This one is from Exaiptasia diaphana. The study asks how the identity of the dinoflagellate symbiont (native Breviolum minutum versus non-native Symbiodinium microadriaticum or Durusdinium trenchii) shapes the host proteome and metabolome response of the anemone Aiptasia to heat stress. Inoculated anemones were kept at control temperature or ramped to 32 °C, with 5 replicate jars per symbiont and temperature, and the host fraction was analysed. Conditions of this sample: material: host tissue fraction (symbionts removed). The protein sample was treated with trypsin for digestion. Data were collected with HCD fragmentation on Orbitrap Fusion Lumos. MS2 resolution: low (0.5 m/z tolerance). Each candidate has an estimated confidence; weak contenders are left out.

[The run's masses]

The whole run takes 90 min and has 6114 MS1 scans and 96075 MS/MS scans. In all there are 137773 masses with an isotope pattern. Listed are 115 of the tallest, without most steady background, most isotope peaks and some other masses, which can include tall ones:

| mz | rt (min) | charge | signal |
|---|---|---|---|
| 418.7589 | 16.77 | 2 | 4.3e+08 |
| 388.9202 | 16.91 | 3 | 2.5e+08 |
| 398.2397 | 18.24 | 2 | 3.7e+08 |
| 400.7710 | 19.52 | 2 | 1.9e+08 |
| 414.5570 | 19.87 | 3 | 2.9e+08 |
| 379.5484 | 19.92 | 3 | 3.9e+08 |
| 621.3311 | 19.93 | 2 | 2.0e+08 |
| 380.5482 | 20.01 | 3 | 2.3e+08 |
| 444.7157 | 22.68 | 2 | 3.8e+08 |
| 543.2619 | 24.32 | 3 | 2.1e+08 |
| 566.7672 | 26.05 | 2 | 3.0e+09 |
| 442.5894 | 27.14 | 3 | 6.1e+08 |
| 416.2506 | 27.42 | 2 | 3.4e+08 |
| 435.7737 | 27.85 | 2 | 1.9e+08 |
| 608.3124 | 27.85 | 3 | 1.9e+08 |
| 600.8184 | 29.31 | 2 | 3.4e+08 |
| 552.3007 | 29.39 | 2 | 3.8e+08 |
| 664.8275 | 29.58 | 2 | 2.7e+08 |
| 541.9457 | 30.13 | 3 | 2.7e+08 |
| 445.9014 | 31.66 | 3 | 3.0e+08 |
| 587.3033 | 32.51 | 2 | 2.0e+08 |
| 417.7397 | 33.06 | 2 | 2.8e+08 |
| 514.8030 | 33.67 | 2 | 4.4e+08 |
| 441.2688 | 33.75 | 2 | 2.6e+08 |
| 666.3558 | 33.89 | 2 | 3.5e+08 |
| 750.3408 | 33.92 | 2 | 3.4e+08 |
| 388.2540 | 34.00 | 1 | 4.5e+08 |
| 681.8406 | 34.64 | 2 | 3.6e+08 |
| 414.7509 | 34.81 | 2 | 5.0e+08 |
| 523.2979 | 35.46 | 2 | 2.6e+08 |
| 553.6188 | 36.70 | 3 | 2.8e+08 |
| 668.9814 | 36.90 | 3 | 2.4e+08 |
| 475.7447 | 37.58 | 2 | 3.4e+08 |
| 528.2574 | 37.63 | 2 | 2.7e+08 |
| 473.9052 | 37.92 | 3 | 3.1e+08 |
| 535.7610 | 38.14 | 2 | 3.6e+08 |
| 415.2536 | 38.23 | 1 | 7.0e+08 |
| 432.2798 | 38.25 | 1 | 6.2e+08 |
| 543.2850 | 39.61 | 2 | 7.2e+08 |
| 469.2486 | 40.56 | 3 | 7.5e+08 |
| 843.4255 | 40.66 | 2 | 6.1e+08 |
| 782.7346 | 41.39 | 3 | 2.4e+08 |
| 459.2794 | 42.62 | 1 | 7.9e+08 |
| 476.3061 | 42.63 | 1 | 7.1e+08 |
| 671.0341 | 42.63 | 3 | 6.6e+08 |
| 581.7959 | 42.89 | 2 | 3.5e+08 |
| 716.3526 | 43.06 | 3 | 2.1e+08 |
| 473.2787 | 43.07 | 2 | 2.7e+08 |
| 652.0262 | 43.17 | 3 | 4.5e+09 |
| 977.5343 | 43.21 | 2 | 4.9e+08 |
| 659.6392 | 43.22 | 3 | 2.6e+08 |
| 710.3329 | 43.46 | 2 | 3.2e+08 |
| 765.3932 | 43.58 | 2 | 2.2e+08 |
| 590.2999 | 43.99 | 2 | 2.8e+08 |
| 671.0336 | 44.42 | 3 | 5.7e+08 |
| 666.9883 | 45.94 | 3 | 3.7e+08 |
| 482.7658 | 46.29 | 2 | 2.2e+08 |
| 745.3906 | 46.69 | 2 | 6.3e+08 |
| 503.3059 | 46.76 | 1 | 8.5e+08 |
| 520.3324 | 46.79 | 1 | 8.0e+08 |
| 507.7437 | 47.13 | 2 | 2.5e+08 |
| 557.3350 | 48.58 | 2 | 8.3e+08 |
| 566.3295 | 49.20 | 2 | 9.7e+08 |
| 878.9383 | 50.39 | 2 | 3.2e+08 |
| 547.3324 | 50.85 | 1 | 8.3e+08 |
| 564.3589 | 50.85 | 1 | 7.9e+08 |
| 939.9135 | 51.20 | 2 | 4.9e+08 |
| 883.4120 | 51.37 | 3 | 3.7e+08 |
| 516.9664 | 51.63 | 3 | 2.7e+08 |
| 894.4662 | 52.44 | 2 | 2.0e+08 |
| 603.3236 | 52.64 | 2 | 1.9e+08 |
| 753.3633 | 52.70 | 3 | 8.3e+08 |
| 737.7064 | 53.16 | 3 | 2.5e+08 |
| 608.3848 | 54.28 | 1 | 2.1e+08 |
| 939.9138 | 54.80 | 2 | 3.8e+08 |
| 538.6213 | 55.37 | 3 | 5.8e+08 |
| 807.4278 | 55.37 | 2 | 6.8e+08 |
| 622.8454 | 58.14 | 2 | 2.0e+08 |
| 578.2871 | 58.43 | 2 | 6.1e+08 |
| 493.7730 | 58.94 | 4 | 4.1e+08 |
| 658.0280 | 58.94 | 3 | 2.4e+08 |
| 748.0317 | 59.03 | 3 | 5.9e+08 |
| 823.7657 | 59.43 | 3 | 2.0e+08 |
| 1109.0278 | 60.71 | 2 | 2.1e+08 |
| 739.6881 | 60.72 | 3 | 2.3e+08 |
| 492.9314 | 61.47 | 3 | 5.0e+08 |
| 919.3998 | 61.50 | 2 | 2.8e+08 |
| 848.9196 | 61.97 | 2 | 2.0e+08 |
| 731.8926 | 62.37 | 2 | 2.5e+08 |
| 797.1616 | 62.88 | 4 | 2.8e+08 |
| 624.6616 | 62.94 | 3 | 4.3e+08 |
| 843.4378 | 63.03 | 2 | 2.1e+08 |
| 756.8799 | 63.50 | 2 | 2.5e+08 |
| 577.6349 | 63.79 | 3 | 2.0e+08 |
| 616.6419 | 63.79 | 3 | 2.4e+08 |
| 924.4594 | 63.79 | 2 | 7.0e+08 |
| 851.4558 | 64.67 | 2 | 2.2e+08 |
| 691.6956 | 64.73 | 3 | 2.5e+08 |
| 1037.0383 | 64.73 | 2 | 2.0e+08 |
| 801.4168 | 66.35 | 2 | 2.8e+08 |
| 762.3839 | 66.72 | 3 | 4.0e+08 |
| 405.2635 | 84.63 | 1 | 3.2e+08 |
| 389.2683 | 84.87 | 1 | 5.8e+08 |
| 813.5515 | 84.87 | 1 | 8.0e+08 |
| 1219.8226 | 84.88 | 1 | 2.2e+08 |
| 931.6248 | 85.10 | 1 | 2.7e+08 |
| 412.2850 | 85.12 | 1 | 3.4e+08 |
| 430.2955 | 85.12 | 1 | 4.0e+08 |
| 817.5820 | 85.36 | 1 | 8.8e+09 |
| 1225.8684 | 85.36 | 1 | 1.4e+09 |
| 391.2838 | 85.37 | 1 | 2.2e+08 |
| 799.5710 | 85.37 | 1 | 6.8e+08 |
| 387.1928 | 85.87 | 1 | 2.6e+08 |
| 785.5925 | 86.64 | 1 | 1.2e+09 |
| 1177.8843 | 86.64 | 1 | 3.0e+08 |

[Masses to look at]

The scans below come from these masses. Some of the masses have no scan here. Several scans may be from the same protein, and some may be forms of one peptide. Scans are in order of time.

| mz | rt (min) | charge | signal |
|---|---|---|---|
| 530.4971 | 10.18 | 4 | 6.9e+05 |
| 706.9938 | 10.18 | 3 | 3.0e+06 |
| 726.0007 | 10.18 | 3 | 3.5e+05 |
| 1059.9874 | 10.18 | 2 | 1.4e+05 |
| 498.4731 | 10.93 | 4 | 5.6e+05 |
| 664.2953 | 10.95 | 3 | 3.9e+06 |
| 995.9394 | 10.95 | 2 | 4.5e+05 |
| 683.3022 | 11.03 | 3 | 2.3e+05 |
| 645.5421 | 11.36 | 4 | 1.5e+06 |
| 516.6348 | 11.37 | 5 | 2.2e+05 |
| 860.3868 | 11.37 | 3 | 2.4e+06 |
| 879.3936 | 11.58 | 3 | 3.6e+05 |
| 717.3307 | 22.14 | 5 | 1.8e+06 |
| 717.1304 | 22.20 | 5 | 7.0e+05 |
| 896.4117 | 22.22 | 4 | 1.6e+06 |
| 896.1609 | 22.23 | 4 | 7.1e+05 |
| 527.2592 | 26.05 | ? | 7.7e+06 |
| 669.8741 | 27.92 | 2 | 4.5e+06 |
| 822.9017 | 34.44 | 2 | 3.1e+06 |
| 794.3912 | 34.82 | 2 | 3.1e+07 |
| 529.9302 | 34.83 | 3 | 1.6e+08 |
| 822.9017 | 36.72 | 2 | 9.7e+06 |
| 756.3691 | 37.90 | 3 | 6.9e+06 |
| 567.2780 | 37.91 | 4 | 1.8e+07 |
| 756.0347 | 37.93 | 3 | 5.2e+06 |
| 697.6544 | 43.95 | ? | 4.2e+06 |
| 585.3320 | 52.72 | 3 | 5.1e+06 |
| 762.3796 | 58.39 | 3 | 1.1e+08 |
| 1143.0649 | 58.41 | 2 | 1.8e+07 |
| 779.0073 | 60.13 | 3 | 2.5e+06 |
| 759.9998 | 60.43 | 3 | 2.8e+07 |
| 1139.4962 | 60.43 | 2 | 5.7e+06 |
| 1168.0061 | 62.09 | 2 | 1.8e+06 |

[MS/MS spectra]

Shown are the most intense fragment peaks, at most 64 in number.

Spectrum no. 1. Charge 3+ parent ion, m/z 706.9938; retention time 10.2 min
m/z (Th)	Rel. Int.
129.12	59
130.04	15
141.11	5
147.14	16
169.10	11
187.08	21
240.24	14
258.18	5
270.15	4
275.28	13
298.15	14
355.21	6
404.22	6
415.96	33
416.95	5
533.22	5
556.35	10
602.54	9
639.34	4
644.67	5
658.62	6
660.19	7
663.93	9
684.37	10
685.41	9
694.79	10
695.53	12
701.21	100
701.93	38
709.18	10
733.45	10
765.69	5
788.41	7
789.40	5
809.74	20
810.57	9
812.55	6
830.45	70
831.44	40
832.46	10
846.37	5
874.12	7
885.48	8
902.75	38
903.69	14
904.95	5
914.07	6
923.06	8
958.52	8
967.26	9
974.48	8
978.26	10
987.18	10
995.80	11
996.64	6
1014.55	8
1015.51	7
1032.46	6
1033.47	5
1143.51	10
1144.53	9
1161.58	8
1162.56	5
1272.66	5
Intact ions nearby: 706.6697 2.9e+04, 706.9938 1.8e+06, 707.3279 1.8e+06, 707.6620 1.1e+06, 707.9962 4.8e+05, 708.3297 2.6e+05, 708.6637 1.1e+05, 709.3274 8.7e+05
Leading candidate: EGEGESDKAEEKPAEEEKK
Conf.: 99%
Protein: Failed axon connections protein (A0A913XQ18)
Matched peaks: y(1)-H2O at 129.12, y(1) at 147.14, b(2)-H2O at 169.10, b(2) at 187.08, y(2)-NH3 at 258.18, y(2) at 275.28, b(3)-H2O at 298.15, b(4)-H2O at 355.21, y(3) at 404.22, y(7)^2 at 415.96, y(4) at 533.22, prec-H2O^3 at 701.21, y(6) at 733.45, y(14)^2 at 809.74, y(7)-H2O at 812.55, y(7) at 830.45, y(7) iso1 at 831.44, y(15)^2 at 874.12, b(9)-H2O at 885.48, y(16)^2 at 902.75, b(17)-H2O^2 at 914.07, b(17)^2 at 923.06, y(8) at 958.52, y(17)^2 at 967.26, b(18)-H2O^2 at 978.26, b(18)^2 at 987.18, y(18)^2 at 995.80, b(10) at 1032.46, b(10) iso1 at 1033.47, b(11)-H2O at 1143.51, b(11) at 1161.58, b(11) iso1 at 1162.56, b(12)-NH3 at 1272.66

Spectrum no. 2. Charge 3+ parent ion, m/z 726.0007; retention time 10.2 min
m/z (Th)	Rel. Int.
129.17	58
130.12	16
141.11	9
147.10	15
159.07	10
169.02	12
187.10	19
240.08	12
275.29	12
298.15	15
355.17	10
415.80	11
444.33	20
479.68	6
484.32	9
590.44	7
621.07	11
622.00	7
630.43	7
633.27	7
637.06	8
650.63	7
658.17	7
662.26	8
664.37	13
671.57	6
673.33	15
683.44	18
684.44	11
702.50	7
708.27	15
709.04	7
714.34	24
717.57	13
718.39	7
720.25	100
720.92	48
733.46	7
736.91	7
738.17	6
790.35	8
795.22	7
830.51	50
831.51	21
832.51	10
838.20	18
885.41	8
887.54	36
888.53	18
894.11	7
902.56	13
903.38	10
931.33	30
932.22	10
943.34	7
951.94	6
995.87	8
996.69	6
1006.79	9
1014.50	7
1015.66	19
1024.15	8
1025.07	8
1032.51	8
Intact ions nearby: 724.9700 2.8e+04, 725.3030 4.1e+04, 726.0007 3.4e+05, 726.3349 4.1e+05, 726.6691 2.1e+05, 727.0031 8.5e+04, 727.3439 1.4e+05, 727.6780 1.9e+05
Leading candidate: EGEGESDKAEEKPAEE[Carbamidomethyl]EKK
Conf.: 25%
Competing matches: EGEGESDKAEEKPAEEE[Carbamidomethyl]KK [25%]; EGEGESDKAEE[Carbamidomethyl]KPAEEEKK [5%]; EGEGESDKAEEKPAE[Carbamidomethyl]EEKK [5%]
These differ only in where the modification sits.
Protein: Failed axon connections protein (A0A913XQ18), if the peptide is right
Matched peaks for the first candidate: y(1)-H2O at 129.17, y(1) at 147.10, b(2) at 187.10, y(2) at 275.29, b(3)-H2O at 298.15, b(4)-H2O at 355.17, y(7)^2 at 444.33, b(5)-H2O at 484.32, y(4) at 590.44, y(16)^3 at 621.07, y(11)^2 at 673.33, prec-H2O^3 at 720.25, y(12)^2 at 736.91, y(6) at 790.35, y(14)^2 at 838.20, b(9)-H2O at 885.41, y(7) at 887.54, y(7) iso1 at 888.53, y(15)^2 at 902.56, y(16)^2 at 931.33, y(17)^2 at 995.87, b(10)-H2O at 1014.50, y(8) or b(18)^2 at 1015.66, y(18)^2 at 1024.15, b(10) at 1032.51

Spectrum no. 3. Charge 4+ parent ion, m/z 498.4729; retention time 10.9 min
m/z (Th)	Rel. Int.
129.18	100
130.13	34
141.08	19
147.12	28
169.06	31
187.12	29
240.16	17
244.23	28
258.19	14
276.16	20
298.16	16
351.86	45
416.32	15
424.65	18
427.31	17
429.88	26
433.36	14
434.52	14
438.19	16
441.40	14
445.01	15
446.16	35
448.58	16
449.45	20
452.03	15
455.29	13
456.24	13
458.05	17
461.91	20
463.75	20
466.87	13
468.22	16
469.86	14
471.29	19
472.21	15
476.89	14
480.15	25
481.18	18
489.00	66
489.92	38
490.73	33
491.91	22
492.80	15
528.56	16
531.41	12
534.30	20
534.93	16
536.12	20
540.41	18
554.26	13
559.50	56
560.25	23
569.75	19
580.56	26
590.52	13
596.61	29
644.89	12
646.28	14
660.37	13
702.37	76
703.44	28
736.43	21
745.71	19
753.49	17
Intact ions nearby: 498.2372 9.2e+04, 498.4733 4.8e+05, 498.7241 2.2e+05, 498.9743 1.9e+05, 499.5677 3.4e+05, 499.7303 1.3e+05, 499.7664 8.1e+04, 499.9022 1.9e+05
Compared with scan 1, the neutral mass is about 128.10 Da lighter. The peaks in common include that scan's b(2) and y(1). Shifted by that mass, divided by the ion's charge: that scan's y(3) to 276.16 (y(2) here), y(7) to 702.37 (y(6) here), y(7)^2 to 351.86 (y(6)^2 here).
Leading candidate: EGEGESDKAEEKPAEEEK
Conf.: 99%
Protein: Failed axon connections protein (A0A913XQ18)
Matched peaks: y(1)-H2O at 129.18, y(1) at 147.12, b(2)-H2O at 169.06, b(2) at 187.12, y(2)-H2O at 258.19, y(2) at 276.16, b(3)-H2O at 298.16, y(6)^2 at 351.86, y(4) at 534.30, y(15)^3 at 559.50, y(10)^2 at 580.56, y(6) at 702.37, y(6) iso1 at 703.44

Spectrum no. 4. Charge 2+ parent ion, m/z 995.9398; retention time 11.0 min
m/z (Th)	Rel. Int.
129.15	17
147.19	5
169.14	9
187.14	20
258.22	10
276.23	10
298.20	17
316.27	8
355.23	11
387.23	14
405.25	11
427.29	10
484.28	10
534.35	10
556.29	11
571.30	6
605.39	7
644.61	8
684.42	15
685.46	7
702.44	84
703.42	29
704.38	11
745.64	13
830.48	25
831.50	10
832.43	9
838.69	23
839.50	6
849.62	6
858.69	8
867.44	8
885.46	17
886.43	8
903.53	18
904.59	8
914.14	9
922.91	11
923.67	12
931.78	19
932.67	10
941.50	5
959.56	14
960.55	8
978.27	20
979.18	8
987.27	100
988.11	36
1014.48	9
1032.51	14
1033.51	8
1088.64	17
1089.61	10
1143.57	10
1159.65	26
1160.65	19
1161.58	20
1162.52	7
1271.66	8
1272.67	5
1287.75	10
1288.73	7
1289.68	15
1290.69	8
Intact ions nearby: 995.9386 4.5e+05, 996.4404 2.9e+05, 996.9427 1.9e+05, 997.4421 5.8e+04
Same neutral mass as scan 3, at another charge and at about the same time. The peaks in common include scan 3's b(2), y(1), y(2), y(4) and y(6).
Leading candidate: EGEGESDKAEEKPAEEEK
Conf.: 99%
Protein: Failed axon connections protein (A0A913XQ18)
Matched peaks: y(1)-H2O at 129.15, y(1) at 147.19, b(2)-H2O at 169.14, b(2) at 187.14, y(2)-H2O at 258.22, y(2) at 276.23, b(3)-H2O at 298.20, b(3) at 316.27, b(4)-H2O at 355.23, y(3)-H2O at 387.23, y(3) at 405.25, b(5)-H2O at 484.28, y(4) at 534.35, b(6)-H2O at 571.30, y(5) at 605.39, y(11)^2 at 644.61, y(6)-H2O at 684.42, y(6) at 702.44, y(6) iso1 at 703.42, y(13)^2 at 745.64, y(7) at 830.48, y(7) iso1 at 831.50, b(8) at 832.43, y(15)^2 at 838.69, b(16)^2 at 858.69, b(9)-H2O at 885.46, b(9) at 903.53, b(9) iso1 at 904.59, y(17)^2 at 931.78, y(8)-H2O at 941.50, y(8) at 959.56, y(8) iso1 at 960.55, prec-H2O^2 at 987.27, b(10)-H2O at 1014.48, b(10) at 1032.51, b(10) iso1 at 1033.51, y(9) at 1088.64, y(9) iso1 at 1089.61, b(11)-H2O at 1143.57, y(10) at 1159.65, y(10) iso1 at 1160.65, b(11) at 1161.58, b(11) iso1 at 1162.52, b(12)-H2O at 1271.66, y(11) at 1287.75, y(11) iso1 at 1288.73, b(12) at 1289.68, b(12) iso1 at 1290.69

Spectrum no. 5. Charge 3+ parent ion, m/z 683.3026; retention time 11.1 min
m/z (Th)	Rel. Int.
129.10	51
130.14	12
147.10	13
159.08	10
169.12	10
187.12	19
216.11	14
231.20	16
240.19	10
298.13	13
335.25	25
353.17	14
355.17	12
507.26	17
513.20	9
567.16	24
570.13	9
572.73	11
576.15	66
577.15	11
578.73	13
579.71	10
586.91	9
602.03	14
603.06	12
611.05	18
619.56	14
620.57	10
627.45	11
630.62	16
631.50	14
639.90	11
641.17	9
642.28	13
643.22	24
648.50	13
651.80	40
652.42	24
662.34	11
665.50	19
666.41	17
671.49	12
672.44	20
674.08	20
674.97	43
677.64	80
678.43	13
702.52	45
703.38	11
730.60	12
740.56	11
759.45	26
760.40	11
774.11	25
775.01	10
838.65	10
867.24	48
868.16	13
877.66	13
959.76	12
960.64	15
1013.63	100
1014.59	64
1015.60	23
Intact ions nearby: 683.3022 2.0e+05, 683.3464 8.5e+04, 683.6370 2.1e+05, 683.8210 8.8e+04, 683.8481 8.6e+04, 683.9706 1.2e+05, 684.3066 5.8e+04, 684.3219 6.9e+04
Leading candidate: EGEGESDKAEEKPAEE[Carbamidomethyl]EK
Conf.: 15%
Competing matches: EGEGESDKAEEKPAE[Carbamidomethyl]EEK [15%]; EGEGESDKAEEKPAEEE[Carbamidomethyl]K [15%]; EGEGESDKAEE[Carbamidomethyl]KPAEEEK [10%]
These differ only in where the modification sits.
Protein: Failed axon connections protein (A0A913XQ18), if the peptide is right
Matched peaks for the first candidate: y(1)-H2O at 129.10, y(1) at 147.10, a(2) at 159.08, b(2)-H2O at 169.12, b(2) at 187.12, b(3)-H2O at 298.13, b(4)-H2O at 355.17, y(5) at 662.34, prec-H2O^3 at 677.64, y(12)^2 at 730.60, y(6) at 759.45, y(6) iso1 at 760.40, y(13)^2 at 774.11, y(14)^2 at 838.65, y(15)^2 at 867.24

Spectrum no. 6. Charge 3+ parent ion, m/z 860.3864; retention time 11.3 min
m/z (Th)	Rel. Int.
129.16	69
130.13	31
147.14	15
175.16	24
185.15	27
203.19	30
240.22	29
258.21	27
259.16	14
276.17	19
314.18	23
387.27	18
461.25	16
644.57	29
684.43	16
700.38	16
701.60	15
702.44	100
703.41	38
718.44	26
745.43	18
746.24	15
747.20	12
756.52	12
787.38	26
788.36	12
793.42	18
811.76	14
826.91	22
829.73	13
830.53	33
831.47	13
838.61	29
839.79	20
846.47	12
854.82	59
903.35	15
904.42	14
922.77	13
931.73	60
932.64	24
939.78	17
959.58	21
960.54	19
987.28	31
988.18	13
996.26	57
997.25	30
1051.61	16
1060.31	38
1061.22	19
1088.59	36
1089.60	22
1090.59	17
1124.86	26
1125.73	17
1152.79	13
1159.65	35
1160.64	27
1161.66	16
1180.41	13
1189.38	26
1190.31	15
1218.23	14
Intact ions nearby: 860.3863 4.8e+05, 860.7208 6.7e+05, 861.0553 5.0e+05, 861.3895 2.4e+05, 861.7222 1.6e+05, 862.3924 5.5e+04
Compared with scan 4, this peptide measures about 588.27 Da heavier. The peaks in common include scan 4's y(7), y(8), y(9), y(10), y(11)^2, y(13)^2, y(15)^2 and y(17)^2. Shifted by that mass, divided by the ion's charge: that scan's b(16)^2 to 1152.79 (b(21)^2 here).
Leading candidate: TTEEKEGEGESDKAEEKPAEEEK
Conf.: 99%
Protein: Failed axon connections protein (A0A913XQ18)
Matched peaks: y(1)-H2O at 129.16, y(1) at 147.14, a(2) at 175.16, b(2)-H2O at 185.15, b(2) at 203.19, y(2)-H2O at 258.21, y(2) at 276.17, b(3)-H2O at 314.18, y(3)-H2O at 387.27, b(4) at 461.25, y(11)^2 at 644.57, y(6)-H2O at 684.43, b(6)-H2O at 700.38, y(6) at 702.44, y(6) iso1 at 703.41, b(6) at 718.44, y(13)^2 at 745.43, y(21)^3 at 793.42, y(7) at 830.53, y(7) iso1 at 831.47, y(15)^2 at 838.61, prec-H2O^3 at 854.82, y(17)^2 at 931.73, b(17)^2 at 939.78, y(8) at 959.58, y(18)^2 at 996.26, y(19)^2 at 1060.31, y(9) at 1088.59, y(9) iso1 at 1089.60, y(20)^2 at 1124.86, b(21)^2 at 1152.79, y(10) at 1159.65, y(10) iso1 at 1160.64, y(21)^2 at 1189.38

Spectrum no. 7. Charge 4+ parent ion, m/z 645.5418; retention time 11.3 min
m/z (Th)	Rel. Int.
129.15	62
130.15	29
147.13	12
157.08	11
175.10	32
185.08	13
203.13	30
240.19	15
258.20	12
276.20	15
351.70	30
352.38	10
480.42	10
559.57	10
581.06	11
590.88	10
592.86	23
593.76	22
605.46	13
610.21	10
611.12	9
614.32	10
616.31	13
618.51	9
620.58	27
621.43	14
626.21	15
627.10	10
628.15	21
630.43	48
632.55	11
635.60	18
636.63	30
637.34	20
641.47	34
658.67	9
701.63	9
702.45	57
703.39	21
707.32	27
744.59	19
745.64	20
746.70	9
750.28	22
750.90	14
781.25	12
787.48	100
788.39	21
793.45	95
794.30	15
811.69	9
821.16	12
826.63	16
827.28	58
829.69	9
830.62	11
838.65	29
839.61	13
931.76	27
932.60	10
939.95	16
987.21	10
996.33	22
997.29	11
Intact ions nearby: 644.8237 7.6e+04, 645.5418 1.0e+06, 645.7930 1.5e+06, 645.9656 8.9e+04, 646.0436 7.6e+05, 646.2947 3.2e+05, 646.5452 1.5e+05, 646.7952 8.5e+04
The same neutral mass as scan 6, in a different charge state and at about the same time. The peaks in common include that scan's y(2), y(6), y(7), y(13)^2, y(15)^2, y(17)^2, y(18)^2 and y(21)^3.
Leading candidate: TTEEKEGEGESDKAEEKPAEEEK
Conf.: 99%
Protein: Failed axon connections protein (A0A913XQ18)
Matched peaks: y(1)-H2O at 129.15, y(1) at 147.13, a(2) at 175.10, b(2)-H2O at 185.08, b(2) at 203.13, y(2) at 276.20, y(8)^2 at 480.42, y(5) at 605.46, prec-H2O^4 at 641.47, y(6) at 702.45, y(6) iso1 at 703.39, y(13)^2 at 745.64, y(20)^3 at 750.28, y(21)^3 at 793.45, y(7) at 830.62, y(15)^2 at 838.65, y(17)^2 at 931.76, y(18)^2 at 996.33

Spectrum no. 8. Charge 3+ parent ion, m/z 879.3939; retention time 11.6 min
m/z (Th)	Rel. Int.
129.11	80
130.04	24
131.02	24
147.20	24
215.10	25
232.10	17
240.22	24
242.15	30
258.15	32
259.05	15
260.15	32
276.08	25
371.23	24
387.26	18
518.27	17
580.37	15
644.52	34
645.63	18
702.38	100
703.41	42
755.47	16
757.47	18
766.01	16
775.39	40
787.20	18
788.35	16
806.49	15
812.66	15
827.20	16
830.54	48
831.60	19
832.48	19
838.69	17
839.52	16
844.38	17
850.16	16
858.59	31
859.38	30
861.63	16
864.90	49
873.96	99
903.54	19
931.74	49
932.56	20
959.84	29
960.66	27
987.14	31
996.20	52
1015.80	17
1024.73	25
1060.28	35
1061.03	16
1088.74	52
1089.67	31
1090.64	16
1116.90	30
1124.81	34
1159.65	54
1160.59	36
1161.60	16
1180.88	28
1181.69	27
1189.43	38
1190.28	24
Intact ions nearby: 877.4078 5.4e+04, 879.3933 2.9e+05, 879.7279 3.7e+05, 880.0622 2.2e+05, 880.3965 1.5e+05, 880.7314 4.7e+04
Against scan 7, the neutral mass is about 57.02 Da heavier. Recurring here: that scan's y(1), y(6), y(7), y(15)^2, y(17)^2 and y(18)^2. Shifted by that mass: that scan's b(2) to 260.15.
Leading candidate: [Carbamidomethyl]-TTEEKEGEGESDKAEEKPAEEEK
Conf.: 65%
Protein: Failed axon connections protein (A0A913XQ18), if the peptide is right
Matched peaks: y(1)-H2O at 129.11, y(1) at 147.20, b(2)-H2O at 242.15, b(2) at 260.15, b(3)-H2O at 371.23, y(3)-H2O at 387.26, b(4) at 518.27, y(10)^2 at 580.37, y(11)^2 at 644.52, y(6) at 702.38, y(6) iso1 at 703.41, b(6)-H2O at 757.47, b(14)-H2O^2 at 766.01, b(6) at 775.39, y(7) at 830.54, y(7) iso1 at 831.60, y(15)^2 at 838.69, y(17)^2 at 931.74, y(18)^2 at 996.20, y(19)^2 at 1060.28, y(9) at 1088.74, y(9) iso1 at 1089.67, b(20)^2 at 1116.90, y(20)^2 at 1124.81, y(10) at 1159.65, y(10) iso1 at 1160.59, y(21)^2 at 1189.43

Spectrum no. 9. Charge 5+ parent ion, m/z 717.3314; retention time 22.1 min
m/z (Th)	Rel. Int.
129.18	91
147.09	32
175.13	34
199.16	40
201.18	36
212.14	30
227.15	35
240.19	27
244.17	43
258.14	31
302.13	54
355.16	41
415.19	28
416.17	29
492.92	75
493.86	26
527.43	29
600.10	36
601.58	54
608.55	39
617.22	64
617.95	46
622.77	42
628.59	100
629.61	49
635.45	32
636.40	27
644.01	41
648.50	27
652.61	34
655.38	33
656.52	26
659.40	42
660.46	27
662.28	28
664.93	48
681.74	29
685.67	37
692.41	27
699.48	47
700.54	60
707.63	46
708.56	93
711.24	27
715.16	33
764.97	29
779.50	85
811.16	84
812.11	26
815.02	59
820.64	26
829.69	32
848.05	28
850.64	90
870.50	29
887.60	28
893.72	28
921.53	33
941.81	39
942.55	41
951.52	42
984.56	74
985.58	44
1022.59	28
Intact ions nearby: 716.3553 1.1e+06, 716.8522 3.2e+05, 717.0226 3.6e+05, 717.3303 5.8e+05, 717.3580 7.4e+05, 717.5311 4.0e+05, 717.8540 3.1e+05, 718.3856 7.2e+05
Leading candidate: KEGEEEKPAEATEEAAPEQEAASGEPPKEEEGAK at M+1
Conf.: 90%
Protein: Failed axon connections protein (A0A913XQ18)
Matched peaks: y(1) at 147.09, b(2)-H2O at 240.19, b(2) at 258.14, a(4) or b(7)^2 at 416.17, y(18)^3 at 628.59, y(6) at 662.28, y(15)^2 at 764.97, b(14)^2 at 779.50, b(15)^2 at 815.02, b(16)^2 at 850.64, y(8)-NH3 at 870.50, y(8) at 887.60, y(17)^2 at 893.72, y(18)^2 at 941.81, y(9) at 984.56, y(9) iso1 at 985.58

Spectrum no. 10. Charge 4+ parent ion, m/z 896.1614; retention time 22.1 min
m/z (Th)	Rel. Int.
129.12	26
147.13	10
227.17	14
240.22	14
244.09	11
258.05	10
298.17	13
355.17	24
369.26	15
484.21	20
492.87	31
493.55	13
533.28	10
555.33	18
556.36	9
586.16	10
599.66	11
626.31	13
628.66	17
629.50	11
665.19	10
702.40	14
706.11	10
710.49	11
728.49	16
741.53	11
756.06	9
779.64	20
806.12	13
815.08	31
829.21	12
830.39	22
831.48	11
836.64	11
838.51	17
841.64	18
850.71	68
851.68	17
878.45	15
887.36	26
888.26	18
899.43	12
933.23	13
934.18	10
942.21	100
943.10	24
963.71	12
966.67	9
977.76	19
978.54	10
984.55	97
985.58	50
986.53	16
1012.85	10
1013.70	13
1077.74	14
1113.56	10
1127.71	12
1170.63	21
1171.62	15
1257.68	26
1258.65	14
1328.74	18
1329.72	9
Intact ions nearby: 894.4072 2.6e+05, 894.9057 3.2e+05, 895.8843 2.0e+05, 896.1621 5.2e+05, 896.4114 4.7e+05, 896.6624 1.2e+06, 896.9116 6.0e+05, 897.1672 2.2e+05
Leading candidate: KEGEEEKPAEATEEAAPEQEAASGEPPKEEEGAK
Conf.: 99%
Protein: Failed axon connections protein (A0A913XQ18)
Matched peaks: y(1)-H2O at 129.12, y(1) at 147.13, b(2)-H2O at 240.22, b(3)-NH3 at 298.17, y(9)^2 at 492.87, y(5) at 533.28, b(5)-H2O at 555.33, y(18)^3 at 628.66, b(6) at 702.40, b(14)^2 at 779.64, b(15)^2 at 815.08, b(7) at 830.39, b(7) iso1 at 831.48, b(16)^2 at 850.71, y(8) at 887.36, y(8) iso1 at 888.26, y(18)^2 at 942.21, b(18)^2 at 963.71, y(19)^2 at 977.76, y(9) at 984.55, y(9) iso1 at 985.58, y(21)^2 at 1077.74, y(10) at 1113.56, b(21)^2 or b(10) at 1127.71, y(11) at 1170.63, y(11) iso1 at 1171.62, y(12) at 1257.68, y(12) iso1 at 1258.65, y(13) at 1328.74, y(13) iso1 at 1329.72

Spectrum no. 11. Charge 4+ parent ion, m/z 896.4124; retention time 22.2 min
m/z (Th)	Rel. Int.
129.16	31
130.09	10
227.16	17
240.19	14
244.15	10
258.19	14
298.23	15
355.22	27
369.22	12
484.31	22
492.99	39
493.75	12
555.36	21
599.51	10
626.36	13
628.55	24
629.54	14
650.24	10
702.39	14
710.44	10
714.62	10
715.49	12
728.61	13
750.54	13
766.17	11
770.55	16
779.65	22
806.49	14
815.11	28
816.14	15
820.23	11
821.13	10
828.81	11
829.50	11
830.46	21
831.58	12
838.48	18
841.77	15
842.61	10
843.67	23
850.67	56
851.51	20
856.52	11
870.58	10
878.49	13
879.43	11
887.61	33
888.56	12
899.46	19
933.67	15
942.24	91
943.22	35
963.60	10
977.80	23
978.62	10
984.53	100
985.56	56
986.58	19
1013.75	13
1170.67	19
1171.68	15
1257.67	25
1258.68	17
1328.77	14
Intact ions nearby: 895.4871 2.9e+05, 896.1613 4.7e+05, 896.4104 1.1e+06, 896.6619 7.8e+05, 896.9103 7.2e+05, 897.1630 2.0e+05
Leading candidate: KEGEEEKPAEATEEAAPEQEAASGEPPKEEEGAK at M+1
Conf.: 90%
Protein: Failed axon connections protein (A0A913XQ18)
Matched peaks: y(1)-H2O at 129.16, b(2)-H2O at 240.19, b(2) at 258.19, b(3)-NH3 at 298.23, y(9)^2 at 492.99, b(5)-H2O or b(10)-H2O^2 at 555.36, y(18)^3 at 628.55, b(6) at 702.39, b(14)^2 at 779.65, b(15)^2 at 815.11, b(7) at 830.46, b(7) iso1 at 831.58, b(16)^2 at 850.67, y(8) at 887.61, y(8) iso1 at 888.56, y(18)^2 at 942.24, b(18)^2 at 963.60, y(19)^2 at 977.80, y(9) at 984.53, y(9) iso1 at 985.56, y(11) at 1170.67, y(11) iso1 at 1171.68, y(12) at 1257.67, y(12) iso1 at 1258.68, y(13) at 1328.77

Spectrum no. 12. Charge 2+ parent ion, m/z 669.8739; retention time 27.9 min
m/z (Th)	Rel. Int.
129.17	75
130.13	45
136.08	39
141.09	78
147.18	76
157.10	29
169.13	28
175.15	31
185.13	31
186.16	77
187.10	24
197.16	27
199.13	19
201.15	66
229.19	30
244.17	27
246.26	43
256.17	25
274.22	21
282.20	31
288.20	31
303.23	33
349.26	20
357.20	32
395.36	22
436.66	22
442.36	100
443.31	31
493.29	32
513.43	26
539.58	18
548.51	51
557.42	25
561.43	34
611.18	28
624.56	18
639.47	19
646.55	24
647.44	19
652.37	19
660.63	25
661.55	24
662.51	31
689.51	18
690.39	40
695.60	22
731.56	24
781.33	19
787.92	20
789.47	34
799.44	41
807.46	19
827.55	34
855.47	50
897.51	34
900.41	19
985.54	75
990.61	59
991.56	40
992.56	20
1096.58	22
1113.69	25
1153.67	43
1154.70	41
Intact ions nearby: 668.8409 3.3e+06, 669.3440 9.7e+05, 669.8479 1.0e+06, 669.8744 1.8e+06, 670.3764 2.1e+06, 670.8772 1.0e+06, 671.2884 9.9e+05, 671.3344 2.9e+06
Leading candidate: [Carbamidomethyl]-KYYSNLAPVVK
Conf.: 80%
Competing matches: K[Carbamidomethyl]YYSNLAPVVK [10%]
These differ only in where the modification sits.
Protein: Failed axon connections protein (A0A913XQ18)
Matched peaks for the first candidate: y(1)-H2O at 129.17, Imm-Y at 136.08, y(1) at 147.18, b(1) at 186.16, y(2)-NH3 at 229.19, y(2) at 246.26, b(2) at 349.26, b(5)^2 at 357.20, y(4) at 442.36, y(4) iso1 at 443.31, y(5) at 513.43, y(8) at 827.55, b(7) at 897.51, y(9) at 990.61, y(9) iso1 at 991.56, y(10) at 1153.67

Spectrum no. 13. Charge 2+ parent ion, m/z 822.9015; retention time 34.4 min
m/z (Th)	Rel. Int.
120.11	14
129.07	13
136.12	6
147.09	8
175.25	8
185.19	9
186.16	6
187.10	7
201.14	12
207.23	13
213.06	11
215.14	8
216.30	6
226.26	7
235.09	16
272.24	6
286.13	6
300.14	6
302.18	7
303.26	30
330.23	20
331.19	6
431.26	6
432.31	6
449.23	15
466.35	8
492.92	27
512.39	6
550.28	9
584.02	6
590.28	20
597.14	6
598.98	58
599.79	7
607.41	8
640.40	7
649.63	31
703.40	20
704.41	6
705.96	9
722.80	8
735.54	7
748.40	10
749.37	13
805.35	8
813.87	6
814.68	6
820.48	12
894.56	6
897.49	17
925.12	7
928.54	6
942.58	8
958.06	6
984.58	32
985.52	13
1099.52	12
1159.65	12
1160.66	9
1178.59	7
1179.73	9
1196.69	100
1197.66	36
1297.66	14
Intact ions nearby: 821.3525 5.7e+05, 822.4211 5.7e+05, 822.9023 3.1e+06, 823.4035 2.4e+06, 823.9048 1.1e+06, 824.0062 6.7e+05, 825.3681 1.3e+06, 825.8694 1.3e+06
Leading candidate: FSLTPDSH[Carbamidomethyl]LSAEQR
Conf.: 90%
Protein: Failed axon connections protein (A0A913XQ18)
Matched peaks: y(1) at 175.25, a(2) at 207.23, b(2) at 235.09, y(2)-NH3 at 286.13, y(2) at 303.26, b(3)-H2O at 330.23, b(4)-H2O at 431.26, y(3) at 432.31, b(4) at 449.23, y(8)^2 at 492.92, y(9)^2 at 550.28, y(5) at 590.28, y(10)^2 at 598.98, b(11)^2 at 607.41, y(11)-H2O^2 at 640.40, y(11)^2 at 649.63, y(6) at 703.40, y(6) iso1 at 704.41, y(12)^2 at 705.96, b(7) at 748.40, y(13)^2 at 749.37, prec-H2O^2 at 813.87, y(7) at 897.49, b(8) at 942.58, y(8) at 984.58, y(8) iso1 at 985.52, y(9) at 1099.52, y(10)-H2O at 1178.59, y(10) at 1196.69, y(10) iso1 at 1197.66, y(11) at 1297.66

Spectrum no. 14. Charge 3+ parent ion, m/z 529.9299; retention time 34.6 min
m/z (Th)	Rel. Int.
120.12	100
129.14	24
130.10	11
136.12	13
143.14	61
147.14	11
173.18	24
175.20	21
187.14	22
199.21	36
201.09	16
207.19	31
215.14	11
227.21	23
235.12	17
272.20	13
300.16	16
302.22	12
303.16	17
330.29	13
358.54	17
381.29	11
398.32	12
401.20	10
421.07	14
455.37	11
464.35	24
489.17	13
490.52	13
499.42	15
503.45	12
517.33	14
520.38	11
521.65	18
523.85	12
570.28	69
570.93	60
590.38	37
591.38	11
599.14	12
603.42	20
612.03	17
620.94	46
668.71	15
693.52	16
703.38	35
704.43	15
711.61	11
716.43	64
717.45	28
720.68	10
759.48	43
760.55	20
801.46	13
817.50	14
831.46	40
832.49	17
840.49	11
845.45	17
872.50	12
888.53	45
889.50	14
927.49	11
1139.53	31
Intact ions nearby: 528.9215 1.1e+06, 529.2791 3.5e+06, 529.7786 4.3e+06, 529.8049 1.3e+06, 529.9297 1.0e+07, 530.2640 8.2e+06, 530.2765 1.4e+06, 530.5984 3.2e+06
Compared with scan 13, this peptide measures about 57.02 Da lighter. Recurring here: scan 13's b(2), y(1), y(2), y(5) and y(6). Shifted by that mass, divided by the ion's charge: that scan's y(7) to 840.49, y(8) to 927.49, y(8)^2 to 464.35, y(9)^2 to 521.65, y(10) to 1139.53.
Leading candidate: FSLTPDSHLSAEQR
Conf.: 99%
Protein: Failed axon connections protein (A0A913XQ18)
Matched peaks: Imm-F at 120.12, y(1) at 175.20, a(2) at 207.19, b(2) at 235.12, y(2) at 303.16, y(7)^2 at 421.07, y(8)-H2O^2 at 455.37, y(8)^2 at 464.35, y(9)^2 at 521.65, y(10)^2 at 570.28, y(5) at 590.38, y(5) iso1 at 591.38, y(11)^2 at 620.94, y(6) at 703.38, y(6) iso1 at 704.43, y(7) at 840.49, y(8) at 927.49, y(10) at 1139.53

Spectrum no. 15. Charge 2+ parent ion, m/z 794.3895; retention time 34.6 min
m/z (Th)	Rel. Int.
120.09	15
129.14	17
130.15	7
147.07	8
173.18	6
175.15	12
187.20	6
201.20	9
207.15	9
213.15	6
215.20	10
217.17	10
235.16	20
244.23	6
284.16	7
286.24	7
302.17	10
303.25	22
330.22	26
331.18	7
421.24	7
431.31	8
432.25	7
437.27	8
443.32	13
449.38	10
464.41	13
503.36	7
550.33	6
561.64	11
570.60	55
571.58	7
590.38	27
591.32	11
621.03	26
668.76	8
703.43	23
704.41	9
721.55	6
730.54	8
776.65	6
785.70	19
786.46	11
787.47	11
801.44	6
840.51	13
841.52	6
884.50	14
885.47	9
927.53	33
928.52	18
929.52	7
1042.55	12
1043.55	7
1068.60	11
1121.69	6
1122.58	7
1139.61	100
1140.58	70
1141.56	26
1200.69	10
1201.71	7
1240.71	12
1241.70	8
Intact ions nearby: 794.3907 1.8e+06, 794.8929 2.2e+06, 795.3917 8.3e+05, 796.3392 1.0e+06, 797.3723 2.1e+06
Same neutral mass as scan 14, at another charge and at about the same time. Recurring here: scan 14's y(5), y(6), y(7), y(8), y(8)^2, y(10), y(10)^2 and y(11)^2.
Leading candidate: FSLTPDSHLSAEQR
Conf.: 99%
Protein: Failed axon connections protein (A0A913XQ18)
Matched peaks: y(1) at 175.15, a(2) at 207.15, b(2)-H2O at 217.17, b(2) at 235.16, y(2)-NH3 at 286.24, y(2) at 303.25, b(3)-H2O at 330.22, b(4)-H2O at 431.31, b(8)^2 at 443.32, b(4) at 449.38, y(8)^2 at 464.41, y(4) at 503.36, y(10)^2 at 570.60, y(5) at 590.38, y(5) iso1 at 591.32, y(11)^2 at 621.03, y(6) at 703.43, y(6) iso1 at 704.41, prec-H2O^2 at 785.70, y(7) at 840.51, y(7) iso1 at 841.52, y(8) at 927.53, y(8) iso1 at 928.52, y(9) at 1042.55, y(9) iso1 at 1043.55, y(10)-H2O at 1121.69, y(10)-NH3 at 1122.58, y(10) at 1139.61, y(10) iso1 at 1140.58, y(11) at 1240.71, y(11) iso1 at 1241.70

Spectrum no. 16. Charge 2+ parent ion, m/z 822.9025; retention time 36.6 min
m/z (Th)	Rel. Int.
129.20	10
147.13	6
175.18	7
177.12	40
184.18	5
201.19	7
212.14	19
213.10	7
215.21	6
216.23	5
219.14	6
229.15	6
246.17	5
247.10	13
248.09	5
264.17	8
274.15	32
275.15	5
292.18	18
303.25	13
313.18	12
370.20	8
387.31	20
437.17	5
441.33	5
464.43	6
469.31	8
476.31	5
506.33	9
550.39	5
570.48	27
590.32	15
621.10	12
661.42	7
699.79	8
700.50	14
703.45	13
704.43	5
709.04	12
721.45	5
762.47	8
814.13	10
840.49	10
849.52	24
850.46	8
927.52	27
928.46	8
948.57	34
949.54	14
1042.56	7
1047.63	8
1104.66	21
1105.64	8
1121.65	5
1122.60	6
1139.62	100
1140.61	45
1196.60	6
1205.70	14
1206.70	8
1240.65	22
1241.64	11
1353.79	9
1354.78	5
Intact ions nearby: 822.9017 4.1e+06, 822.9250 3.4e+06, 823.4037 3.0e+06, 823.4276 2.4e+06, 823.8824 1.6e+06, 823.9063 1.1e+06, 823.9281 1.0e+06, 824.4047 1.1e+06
Same precursor as scan 13, but 2 min later. A modification may sit on another residue here, which would move the fragments between the two sites. Recurring here: that scan's y(1), y(2), y(5) and y(6).
Leading candidate: [Carbamidomethyl]-FSLTPDSHLSAEQR
Conf.: 65%
Protein: Failed axon connections protein (A0A913XQ18), if the peptide is right
Matched peaks: y(1) at 175.18, a(1) at 177.12, a(2) at 264.17, b(2)-H2O at 274.15, b(2) at 292.18, y(2) at 303.25, b(3)-H2O at 387.31, y(8)^2 at 464.43, b(4) at 506.33, y(10)^2 at 570.48, y(5) at 590.32, y(11)^2 at 621.10, b(6)-H2O at 700.50, y(6) at 703.45, y(6) iso1 at 704.43, prec-H2O^2 at 814.13, y(7) at 840.49, y(8) at 927.52, y(8) iso1 at 928.46, y(9) at 1042.56, y(10)-H2O at 1121.65, y(10)-NH3 at 1122.60, y(10) at 1139.62, y(10) iso1 at 1140.61, b(11)-NH3 at 1196.60, y(11) at 1240.65, y(11) iso1 at 1241.64, y(12) at 1353.79, y(12) iso1 at 1354.78

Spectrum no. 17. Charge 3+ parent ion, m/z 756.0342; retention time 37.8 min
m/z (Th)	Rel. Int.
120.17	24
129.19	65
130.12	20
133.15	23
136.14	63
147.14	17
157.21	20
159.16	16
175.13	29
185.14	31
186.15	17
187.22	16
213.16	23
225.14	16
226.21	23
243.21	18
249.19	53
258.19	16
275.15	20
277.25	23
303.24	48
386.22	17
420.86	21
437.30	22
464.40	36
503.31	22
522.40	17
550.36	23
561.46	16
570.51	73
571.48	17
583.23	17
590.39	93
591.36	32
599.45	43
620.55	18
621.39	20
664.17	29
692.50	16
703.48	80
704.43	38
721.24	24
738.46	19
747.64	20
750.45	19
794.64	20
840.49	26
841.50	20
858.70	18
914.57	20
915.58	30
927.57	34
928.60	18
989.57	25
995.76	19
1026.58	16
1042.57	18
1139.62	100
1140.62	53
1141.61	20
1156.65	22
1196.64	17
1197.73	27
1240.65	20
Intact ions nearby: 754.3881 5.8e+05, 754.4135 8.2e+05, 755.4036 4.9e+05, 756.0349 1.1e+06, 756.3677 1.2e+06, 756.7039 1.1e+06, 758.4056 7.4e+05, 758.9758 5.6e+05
Relative to scan 13, this peptide measures about 621.29 Da heavier. The peaks in common include that scan's y(1), y(2), y(5) and y(6).
Leading candidate: YLC[Carbamidomethyl]NKFSLTPDSHLSAEQR
Conf.: 99%
Protein: Failed axon connections protein (A0A913XQ18)
Matched peaks: Imm-F at 120.17, Imm-Y at 136.14, y(1)-H2O at 157.21, y(1) at 175.13, a(2) at 249.19, b(2) at 277.25, y(2) at 303.24, y(7)^2 at 420.86, b(3) at 437.30, y(8)^2 at 464.40, y(4) at 503.31, y(10)-H2O^2 at 561.46, y(10)^2 at 570.51, y(5) at 590.39, y(5) iso1 at 591.36, y(17)^3 at 664.17, y(6) at 703.48, y(6) iso1 at 704.43, y(13)^2 at 721.24, y(14)^2 at 794.64, y(7) at 840.49, y(15)^2 at 858.70, y(16)^2 at 915.58, y(8) at 927.57, y(8) iso1 at 928.60, y(17)^2 at 995.76, b(8) at 1026.58, y(9) at 1042.57, y(10) at 1139.62, y(10) iso1 at 1140.62, y(11) at 1240.65

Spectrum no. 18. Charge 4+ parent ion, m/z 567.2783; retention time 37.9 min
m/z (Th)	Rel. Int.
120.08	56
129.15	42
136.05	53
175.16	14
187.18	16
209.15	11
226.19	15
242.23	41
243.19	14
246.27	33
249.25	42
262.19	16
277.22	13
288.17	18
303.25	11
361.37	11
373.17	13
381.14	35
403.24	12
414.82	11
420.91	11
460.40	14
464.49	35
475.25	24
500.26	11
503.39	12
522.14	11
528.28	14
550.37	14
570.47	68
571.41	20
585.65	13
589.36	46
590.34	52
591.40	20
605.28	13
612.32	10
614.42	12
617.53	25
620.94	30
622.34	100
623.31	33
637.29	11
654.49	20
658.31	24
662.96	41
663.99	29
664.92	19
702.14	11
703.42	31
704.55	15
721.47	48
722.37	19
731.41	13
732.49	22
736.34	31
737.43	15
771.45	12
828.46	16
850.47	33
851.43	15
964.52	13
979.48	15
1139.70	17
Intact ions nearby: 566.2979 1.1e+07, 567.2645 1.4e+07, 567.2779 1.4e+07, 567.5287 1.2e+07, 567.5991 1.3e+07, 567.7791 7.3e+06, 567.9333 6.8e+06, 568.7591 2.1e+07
The same neutral mass as scan 17, in a different charge state and at about the same time. Recurring here: scan 17's y(2), y(4), y(5), y(6), y(7)^2, y(8)^2, y(10) and y(10)^2.
Leading candidate: YLC[Carbamidomethyl]NKFSLTPDSHLSAEQR
Conf.: 99%
Protein: Failed axon connections protein (A0A913XQ18)
Matched peaks: Imm-F at 120.08, Imm-Y at 136.05, y(1) at 175.16, a(2) at 249.25, b(2) at 277.22, y(2) at 303.25, y(7)^2 at 420.91, y(8)^2 at 464.49, y(4) at 503.39, y(9)^2 or b(13)^3 at 522.14, y(10)^2 at 570.47, y(5) at 590.34, y(5) iso1 at 591.40, y(11)^2 at 620.94, y(6) at 703.42, y(6) iso1 at 704.55, y(10) at 1139.70

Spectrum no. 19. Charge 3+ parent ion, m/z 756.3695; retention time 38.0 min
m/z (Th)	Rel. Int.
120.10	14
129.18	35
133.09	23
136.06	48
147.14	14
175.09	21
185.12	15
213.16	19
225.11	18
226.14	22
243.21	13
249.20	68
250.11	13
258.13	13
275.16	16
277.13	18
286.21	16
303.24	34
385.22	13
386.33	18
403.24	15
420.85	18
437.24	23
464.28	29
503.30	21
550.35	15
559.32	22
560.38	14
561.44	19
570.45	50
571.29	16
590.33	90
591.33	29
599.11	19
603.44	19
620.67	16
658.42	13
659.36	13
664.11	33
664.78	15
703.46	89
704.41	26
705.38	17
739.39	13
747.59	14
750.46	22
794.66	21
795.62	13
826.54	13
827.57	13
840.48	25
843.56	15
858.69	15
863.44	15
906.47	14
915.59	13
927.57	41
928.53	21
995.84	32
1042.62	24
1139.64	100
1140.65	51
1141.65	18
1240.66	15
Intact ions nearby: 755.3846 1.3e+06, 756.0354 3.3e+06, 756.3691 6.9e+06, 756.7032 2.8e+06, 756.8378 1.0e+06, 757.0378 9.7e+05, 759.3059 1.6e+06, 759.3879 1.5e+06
Leading candidate: YLC[Carbamidomethyl]NKFSLTPDSHLSAEQR at M+1
Conf.: 99%
Protein: Failed axon connections protein (A0A913XQ18)
Matched peaks: Imm-F at 120.10, Imm-Y at 136.06, y(1) at 175.09, a(2) at 249.20, b(2) at 277.13, y(2)-NH3 at 286.21, y(2) at 303.24, y(7)^2 at 420.85, b(3) at 437.24, y(8)^2 at 464.28, y(4) at 503.30, y(10)-H2O^2 at 561.44, y(10)^2 at 570.45, y(5) at 590.33, y(5) iso1 at 591.33, y(17)^3 at 664.11, y(6) at 703.46, y(6) iso1 at 704.41, y(14)^2 at 794.66, b(6) at 826.54, y(7) at 840.48, y(15)^2 at 858.69, y(16)^2 at 915.59, y(8) at 927.57, y(8) iso1 at 928.53, y(17)^2 at 995.84, y(9) at 1042.62, y(10) at 1139.64, y(10) iso1 at 1140.65, y(11) at 1240.66

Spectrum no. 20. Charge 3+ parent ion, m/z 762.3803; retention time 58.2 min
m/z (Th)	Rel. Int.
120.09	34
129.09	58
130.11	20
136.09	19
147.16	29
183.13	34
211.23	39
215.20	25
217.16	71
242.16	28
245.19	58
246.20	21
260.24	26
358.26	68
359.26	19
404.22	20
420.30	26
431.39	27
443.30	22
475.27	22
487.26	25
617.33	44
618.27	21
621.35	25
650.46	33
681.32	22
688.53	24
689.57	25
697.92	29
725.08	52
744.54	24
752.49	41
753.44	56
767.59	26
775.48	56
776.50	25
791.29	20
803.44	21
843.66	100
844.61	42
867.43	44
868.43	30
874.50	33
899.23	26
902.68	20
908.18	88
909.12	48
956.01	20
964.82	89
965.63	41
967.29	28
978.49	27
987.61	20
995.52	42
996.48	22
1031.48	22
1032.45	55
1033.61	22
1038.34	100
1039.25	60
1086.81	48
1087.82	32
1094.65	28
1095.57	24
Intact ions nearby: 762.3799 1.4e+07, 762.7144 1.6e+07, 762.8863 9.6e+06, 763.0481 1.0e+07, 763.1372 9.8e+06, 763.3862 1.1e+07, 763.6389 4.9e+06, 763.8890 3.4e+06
Leading candidate: LPFIEYQGDKVQDANFC[Carbamidomethyl]IK
Conf.: 99%
Protein: Failed axon connections protein (A0A913XQ18)
Matched peaks: Imm-F at 120.09, y(1)-H2O at 129.09, Imm-Y at 136.09, y(1) at 147.16, a(2) at 183.13, b(2) at 211.23, y(2)-H2O at 242.16, y(2) at 260.24, b(3) at 358.26, b(3) iso1 at 359.26, y(3) at 420.30, a(4) at 443.30, y(5) at 681.32, y(12)^2 at 697.92, y(18)^3 at 725.08, y(6) at 752.49, b(13)^2 at 767.59, y(14)^2 at 843.66, y(7) at 867.43, y(7) iso1 at 868.43, b(7)-NH3 at 874.50, y(15)^2 at 908.18, y(16)^2 at 964.82, y(8)-NH3 at 978.49, y(8) at 995.52, y(8) iso1 at 996.48, y(17)^2 at 1038.34, y(18)^2 at 1086.81, y(9) at 1094.65, y(9) iso1 at 1095.57

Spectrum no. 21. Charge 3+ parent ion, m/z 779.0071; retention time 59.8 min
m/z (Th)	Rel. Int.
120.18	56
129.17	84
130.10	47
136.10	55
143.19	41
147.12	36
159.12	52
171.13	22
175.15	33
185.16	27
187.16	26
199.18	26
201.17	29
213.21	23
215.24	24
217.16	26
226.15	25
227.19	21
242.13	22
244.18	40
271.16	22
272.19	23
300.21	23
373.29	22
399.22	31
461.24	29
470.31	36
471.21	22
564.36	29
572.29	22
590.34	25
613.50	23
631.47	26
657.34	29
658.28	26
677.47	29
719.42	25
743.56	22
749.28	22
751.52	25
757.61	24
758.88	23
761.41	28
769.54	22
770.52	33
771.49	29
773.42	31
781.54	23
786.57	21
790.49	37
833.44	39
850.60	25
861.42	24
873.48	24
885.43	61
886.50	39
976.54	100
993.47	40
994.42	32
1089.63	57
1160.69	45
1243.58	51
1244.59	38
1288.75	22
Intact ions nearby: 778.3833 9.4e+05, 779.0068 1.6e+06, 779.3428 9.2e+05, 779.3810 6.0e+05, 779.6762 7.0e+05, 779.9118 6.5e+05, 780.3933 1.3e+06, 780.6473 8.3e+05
Leading candidate: [Carbamidomethyl]-LHYWLDWGDVC[Carbamidomethyl]NEENAEK
Conf.: 55%
Competing matches: LH[Carbamidomethyl]YWLDWGDVC[Carbamidomethyl]NEENAEK [20%]
These differ only in where the modification sits.
Protein: Failed axon connections protein (A0A913XQ18), if the peptide is right
Matched peaks for the first candidate: y(1)-H2O at 129.17, Imm-Y at 136.10, a(1) at 143.19, y(1) at 147.12, Imm-W at 159.12, b(1) at 171.13, y(4) at 461.24, y(5)-H2O at 572.29, y(5) at 590.34, b(9)-H2O^2 at 613.50, b(4) at 657.34, y(6) at 719.42, b(5) at 770.52, prec-H2O^3 at 773.42, y(7) at 833.44, b(13)^2 at 873.48, b(6) at 885.43, b(6) iso1 at 886.50, y(8) at 993.47, y(8) iso1 at 994.42, b(9) at 1243.58, b(9) iso1 at 1244.59

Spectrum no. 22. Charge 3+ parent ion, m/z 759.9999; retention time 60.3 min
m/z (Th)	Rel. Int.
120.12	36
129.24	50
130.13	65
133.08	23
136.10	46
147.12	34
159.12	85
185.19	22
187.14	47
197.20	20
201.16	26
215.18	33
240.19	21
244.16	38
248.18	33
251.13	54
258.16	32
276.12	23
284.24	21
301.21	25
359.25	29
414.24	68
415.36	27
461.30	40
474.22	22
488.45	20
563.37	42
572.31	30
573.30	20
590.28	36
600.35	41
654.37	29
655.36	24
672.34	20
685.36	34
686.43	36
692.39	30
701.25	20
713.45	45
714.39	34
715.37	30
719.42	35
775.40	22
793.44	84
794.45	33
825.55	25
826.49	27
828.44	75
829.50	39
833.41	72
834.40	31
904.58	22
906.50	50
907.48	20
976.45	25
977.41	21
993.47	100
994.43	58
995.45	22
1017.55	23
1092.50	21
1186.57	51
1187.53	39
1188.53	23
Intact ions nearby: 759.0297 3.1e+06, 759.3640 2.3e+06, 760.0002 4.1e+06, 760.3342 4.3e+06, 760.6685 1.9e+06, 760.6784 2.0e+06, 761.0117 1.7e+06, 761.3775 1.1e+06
Leading candidate: LHYWLDWGDVC[Carbamidomethyl]NEENAEK
Conf.: 99%
Protein: Failed axon connections protein (A0A913XQ18)
Matched peaks: y(1)-H2O at 129.24, Imm-Y at 136.10, y(1) at 147.12, Imm-W at 159.12, b(2) at 251.13, y(2) at 276.12, b(3) at 414.24, b(3) iso1 at 415.36, y(4) at 461.30, y(5)-H2O or a(4) at 572.31, y(5) at 590.28, b(4) at 600.35, b(5) at 713.45, y(6) at 719.42, b(6) at 828.44, b(6) iso1 at 829.50, y(7) at 833.41, y(7) iso1 at 834.40, y(8)-NH3 at 976.45, y(8) at 993.47, y(8) iso1 at 994.43, y(9) at 1092.50, b(9) at 1186.57, b(9) iso1 at 1187.53

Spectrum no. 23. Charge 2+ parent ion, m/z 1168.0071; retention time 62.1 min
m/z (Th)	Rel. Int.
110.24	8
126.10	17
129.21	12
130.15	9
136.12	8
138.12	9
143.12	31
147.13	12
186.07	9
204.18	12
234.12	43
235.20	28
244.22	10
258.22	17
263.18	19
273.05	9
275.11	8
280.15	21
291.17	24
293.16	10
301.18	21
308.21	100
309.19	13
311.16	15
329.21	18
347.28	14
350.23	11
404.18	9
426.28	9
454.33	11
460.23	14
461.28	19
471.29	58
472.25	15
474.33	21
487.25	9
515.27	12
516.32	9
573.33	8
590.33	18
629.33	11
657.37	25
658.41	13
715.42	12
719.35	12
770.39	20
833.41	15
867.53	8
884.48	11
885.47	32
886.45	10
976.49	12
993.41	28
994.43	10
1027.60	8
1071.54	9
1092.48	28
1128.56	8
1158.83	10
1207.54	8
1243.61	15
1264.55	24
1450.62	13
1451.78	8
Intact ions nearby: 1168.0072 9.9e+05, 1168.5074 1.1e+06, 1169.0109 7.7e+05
Leading candidate: [Carbamidomethyl]-LHYWLDWGDVC[Carbamidomethyl]NEENAEK
Conf.: 50%
Competing matches: LH[Carbamidomethyl]YWLDWGDVC[Carbamidomethyl]NEENAEK [25%]
These differ only in where the modification sits.
Protein: Failed axon connections protein (A0A913XQ18), if the peptide is right
Matched peaks for the first candidate: Imm-H at 110.24, y(1)-H2O at 129.21, Imm-Y at 136.12, a(1) at 143.12, y(1) at 147.13, y(2)-H2O at 258.22, a(2) at 280.15, b(2) at 308.21, y(3)-H2O at 329.21, y(3) at 347.28, y(4) at 461.28, b(3) at 471.29, b(3) iso1 at 472.25, y(5)-NH3 at 573.33, y(5) at 590.33, a(4) at 629.33, b(4) at 657.37, b(4) iso1 at 658.41, y(6) at 719.35, b(5) at 770.39, y(7) at 833.41, b(6)-H2O at 867.53, b(6) at 885.47, b(6) iso1 at 886.45, y(8) at 993.41, y(8) iso1 at 994.43, b(7) at 1071.54, y(9) at 1092.48, b(8) at 1128.56, y(10) at 1207.54, b(9) at 1243.61, y(11) at 1264.55, y(12) at 1450.62, y(12) iso1 at 1451.78

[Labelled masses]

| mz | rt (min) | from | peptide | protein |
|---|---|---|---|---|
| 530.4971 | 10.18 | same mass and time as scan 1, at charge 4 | EGEGESDKAEEKPAEEEKK | Failed axon connections protein (A0A913XQ18) |
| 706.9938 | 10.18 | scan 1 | EGEGESDKAEEKPAEEEKK | Failed axon connections protein (A0A913XQ18) |
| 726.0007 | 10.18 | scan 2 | EGEGESDKAEEKPAEE[Carbamidomethyl]EKK (only a guess) | Failed axon connections protein (A0A913XQ18), if the peptide is right |
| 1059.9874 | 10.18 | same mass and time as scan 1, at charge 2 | EGEGESDKAEEKPAEEEKK | Failed axon connections protein (A0A913XQ18) |
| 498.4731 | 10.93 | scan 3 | EGEGESDKAEEKPAEEEK | Failed axon connections protein (A0A913XQ18) |
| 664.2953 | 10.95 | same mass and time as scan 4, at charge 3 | EGEGESDKAEEKPAEEEK | Failed axon connections protein (A0A913XQ18) |
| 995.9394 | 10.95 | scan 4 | EGEGESDKAEEKPAEEEK | Failed axon connections protein (A0A913XQ18) |
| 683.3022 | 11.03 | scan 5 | EGEGESDKAEEKPAEE[Carbamidomethyl]EK (only a guess) | Failed axon connections protein (A0A913XQ18), if the peptide is right |
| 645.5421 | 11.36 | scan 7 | TTEEKEGEGESDKAEEKPAEEEK | Failed axon connections protein (A0A913XQ18) |
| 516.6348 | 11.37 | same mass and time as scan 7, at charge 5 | TTEEKEGEGESDKAEEKPAEEEK | Failed axon connections protein (A0A913XQ18) |
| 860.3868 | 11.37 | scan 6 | TTEEKEGEGESDKAEEKPAEEEK | Failed axon connections protein (A0A913XQ18) |
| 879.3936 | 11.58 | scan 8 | [Carbamidomethyl]-TTEEKEGEGESDKAEEKPAEEEK (uncertain) | Failed axon connections protein (A0A913XQ18), if the peptide is right |
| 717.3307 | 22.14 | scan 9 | KEGEEEKPAEATEEAAPEQEAASGEPPKEEEGAK at M+1 | Failed axon connections protein (A0A913XQ18) |
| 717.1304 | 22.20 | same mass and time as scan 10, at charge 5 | KEGEEEKPAEATEEAAPEQEAASGEPPKEEEGAK | Failed axon connections protein (A0A913XQ18) |
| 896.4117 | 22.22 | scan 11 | KEGEEEKPAEATEEAAPEQEAASGEPPKEEEGAK at M+1 | Failed axon connections protein (A0A913XQ18) |
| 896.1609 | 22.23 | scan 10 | KEGEEEKPAEATEEAAPEQEAASGEPPKEEEGAK | Failed axon connections protein (A0A913XQ18) |
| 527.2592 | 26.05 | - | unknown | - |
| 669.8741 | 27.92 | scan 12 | [Carbamidomethyl]-KYYSNLAPVVK (site uncertain) | Failed axon connections protein (A0A913XQ18) |
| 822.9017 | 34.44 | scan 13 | FSLTPDSH[Carbamidomethyl]LSAEQR | Failed axon connections protein (A0A913XQ18) |
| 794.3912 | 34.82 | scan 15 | FSLTPDSHLSAEQR | Failed axon connections protein (A0A913XQ18) |
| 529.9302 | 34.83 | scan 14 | FSLTPDSHLSAEQR | Failed axon connections protein (A0A913XQ18) |
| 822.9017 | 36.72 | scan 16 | [Carbamidomethyl]-FSLTPDSHLSAEQR (uncertain) | Failed axon connections protein (A0A913XQ18), if the peptide is right |
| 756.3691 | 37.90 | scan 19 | YLC[Carbamidomethyl]NKFSLTPDSHLSAEQR at M+1 | Failed axon connections protein (A0A913XQ18) |
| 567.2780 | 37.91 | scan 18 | YLC[Carbamidomethyl]NKFSLTPDSHLSAEQR | Failed axon connections protein (A0A913XQ18) |
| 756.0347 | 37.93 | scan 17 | YLC[Carbamidomethyl]NKFSLTPDSHLSAEQR | Failed axon connections protein (A0A913XQ18) |
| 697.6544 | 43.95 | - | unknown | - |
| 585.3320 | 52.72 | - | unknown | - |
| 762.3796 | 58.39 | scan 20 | LPFIEYQGDKVQDANFC[Carbamidomethyl]IK | Failed axon connections protein (A0A913XQ18) |
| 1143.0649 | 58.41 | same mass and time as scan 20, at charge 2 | LPFIEYQGDKVQDANFC[Carbamidomethyl]IK | Failed axon connections protein (A0A913XQ18) |
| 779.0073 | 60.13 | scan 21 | [Carbamidomethyl]-LHYWLDWGDVC[Carbamidomethyl]NEENAEK (uncertain) | Failed axon connections protein (A0A913XQ18), if the peptide is right |
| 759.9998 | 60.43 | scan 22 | LHYWLDWGDVC[Carbamidomethyl]NEENAEK | Failed axon connections protein (A0A913XQ18) |
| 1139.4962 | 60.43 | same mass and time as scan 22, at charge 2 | LHYWLDWGDVC[Carbamidomethyl]NEENAEK | Failed axon connections protein (A0A913XQ18) |
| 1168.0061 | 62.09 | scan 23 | [Carbamidomethyl]-LHYWLDWGDVC[Carbamidomethyl]NEENAEK (only a guess) | Failed axon connections protein (A0A913XQ18), if the peptide is right |

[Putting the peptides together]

- Scans 1, 3, 4, 6, 7, 9, 10, 11, 12, 13, 14, 15, 17, 18, 19, 20 and 22: 9 peptides of Failed axon connections protein (A0A913XQ18). These scans cover residues 110-147, 179-189, 287-304 and 322-378 of its 399 residues. Scans 2, 5, 8, 16, 21 and 23 may belong here too.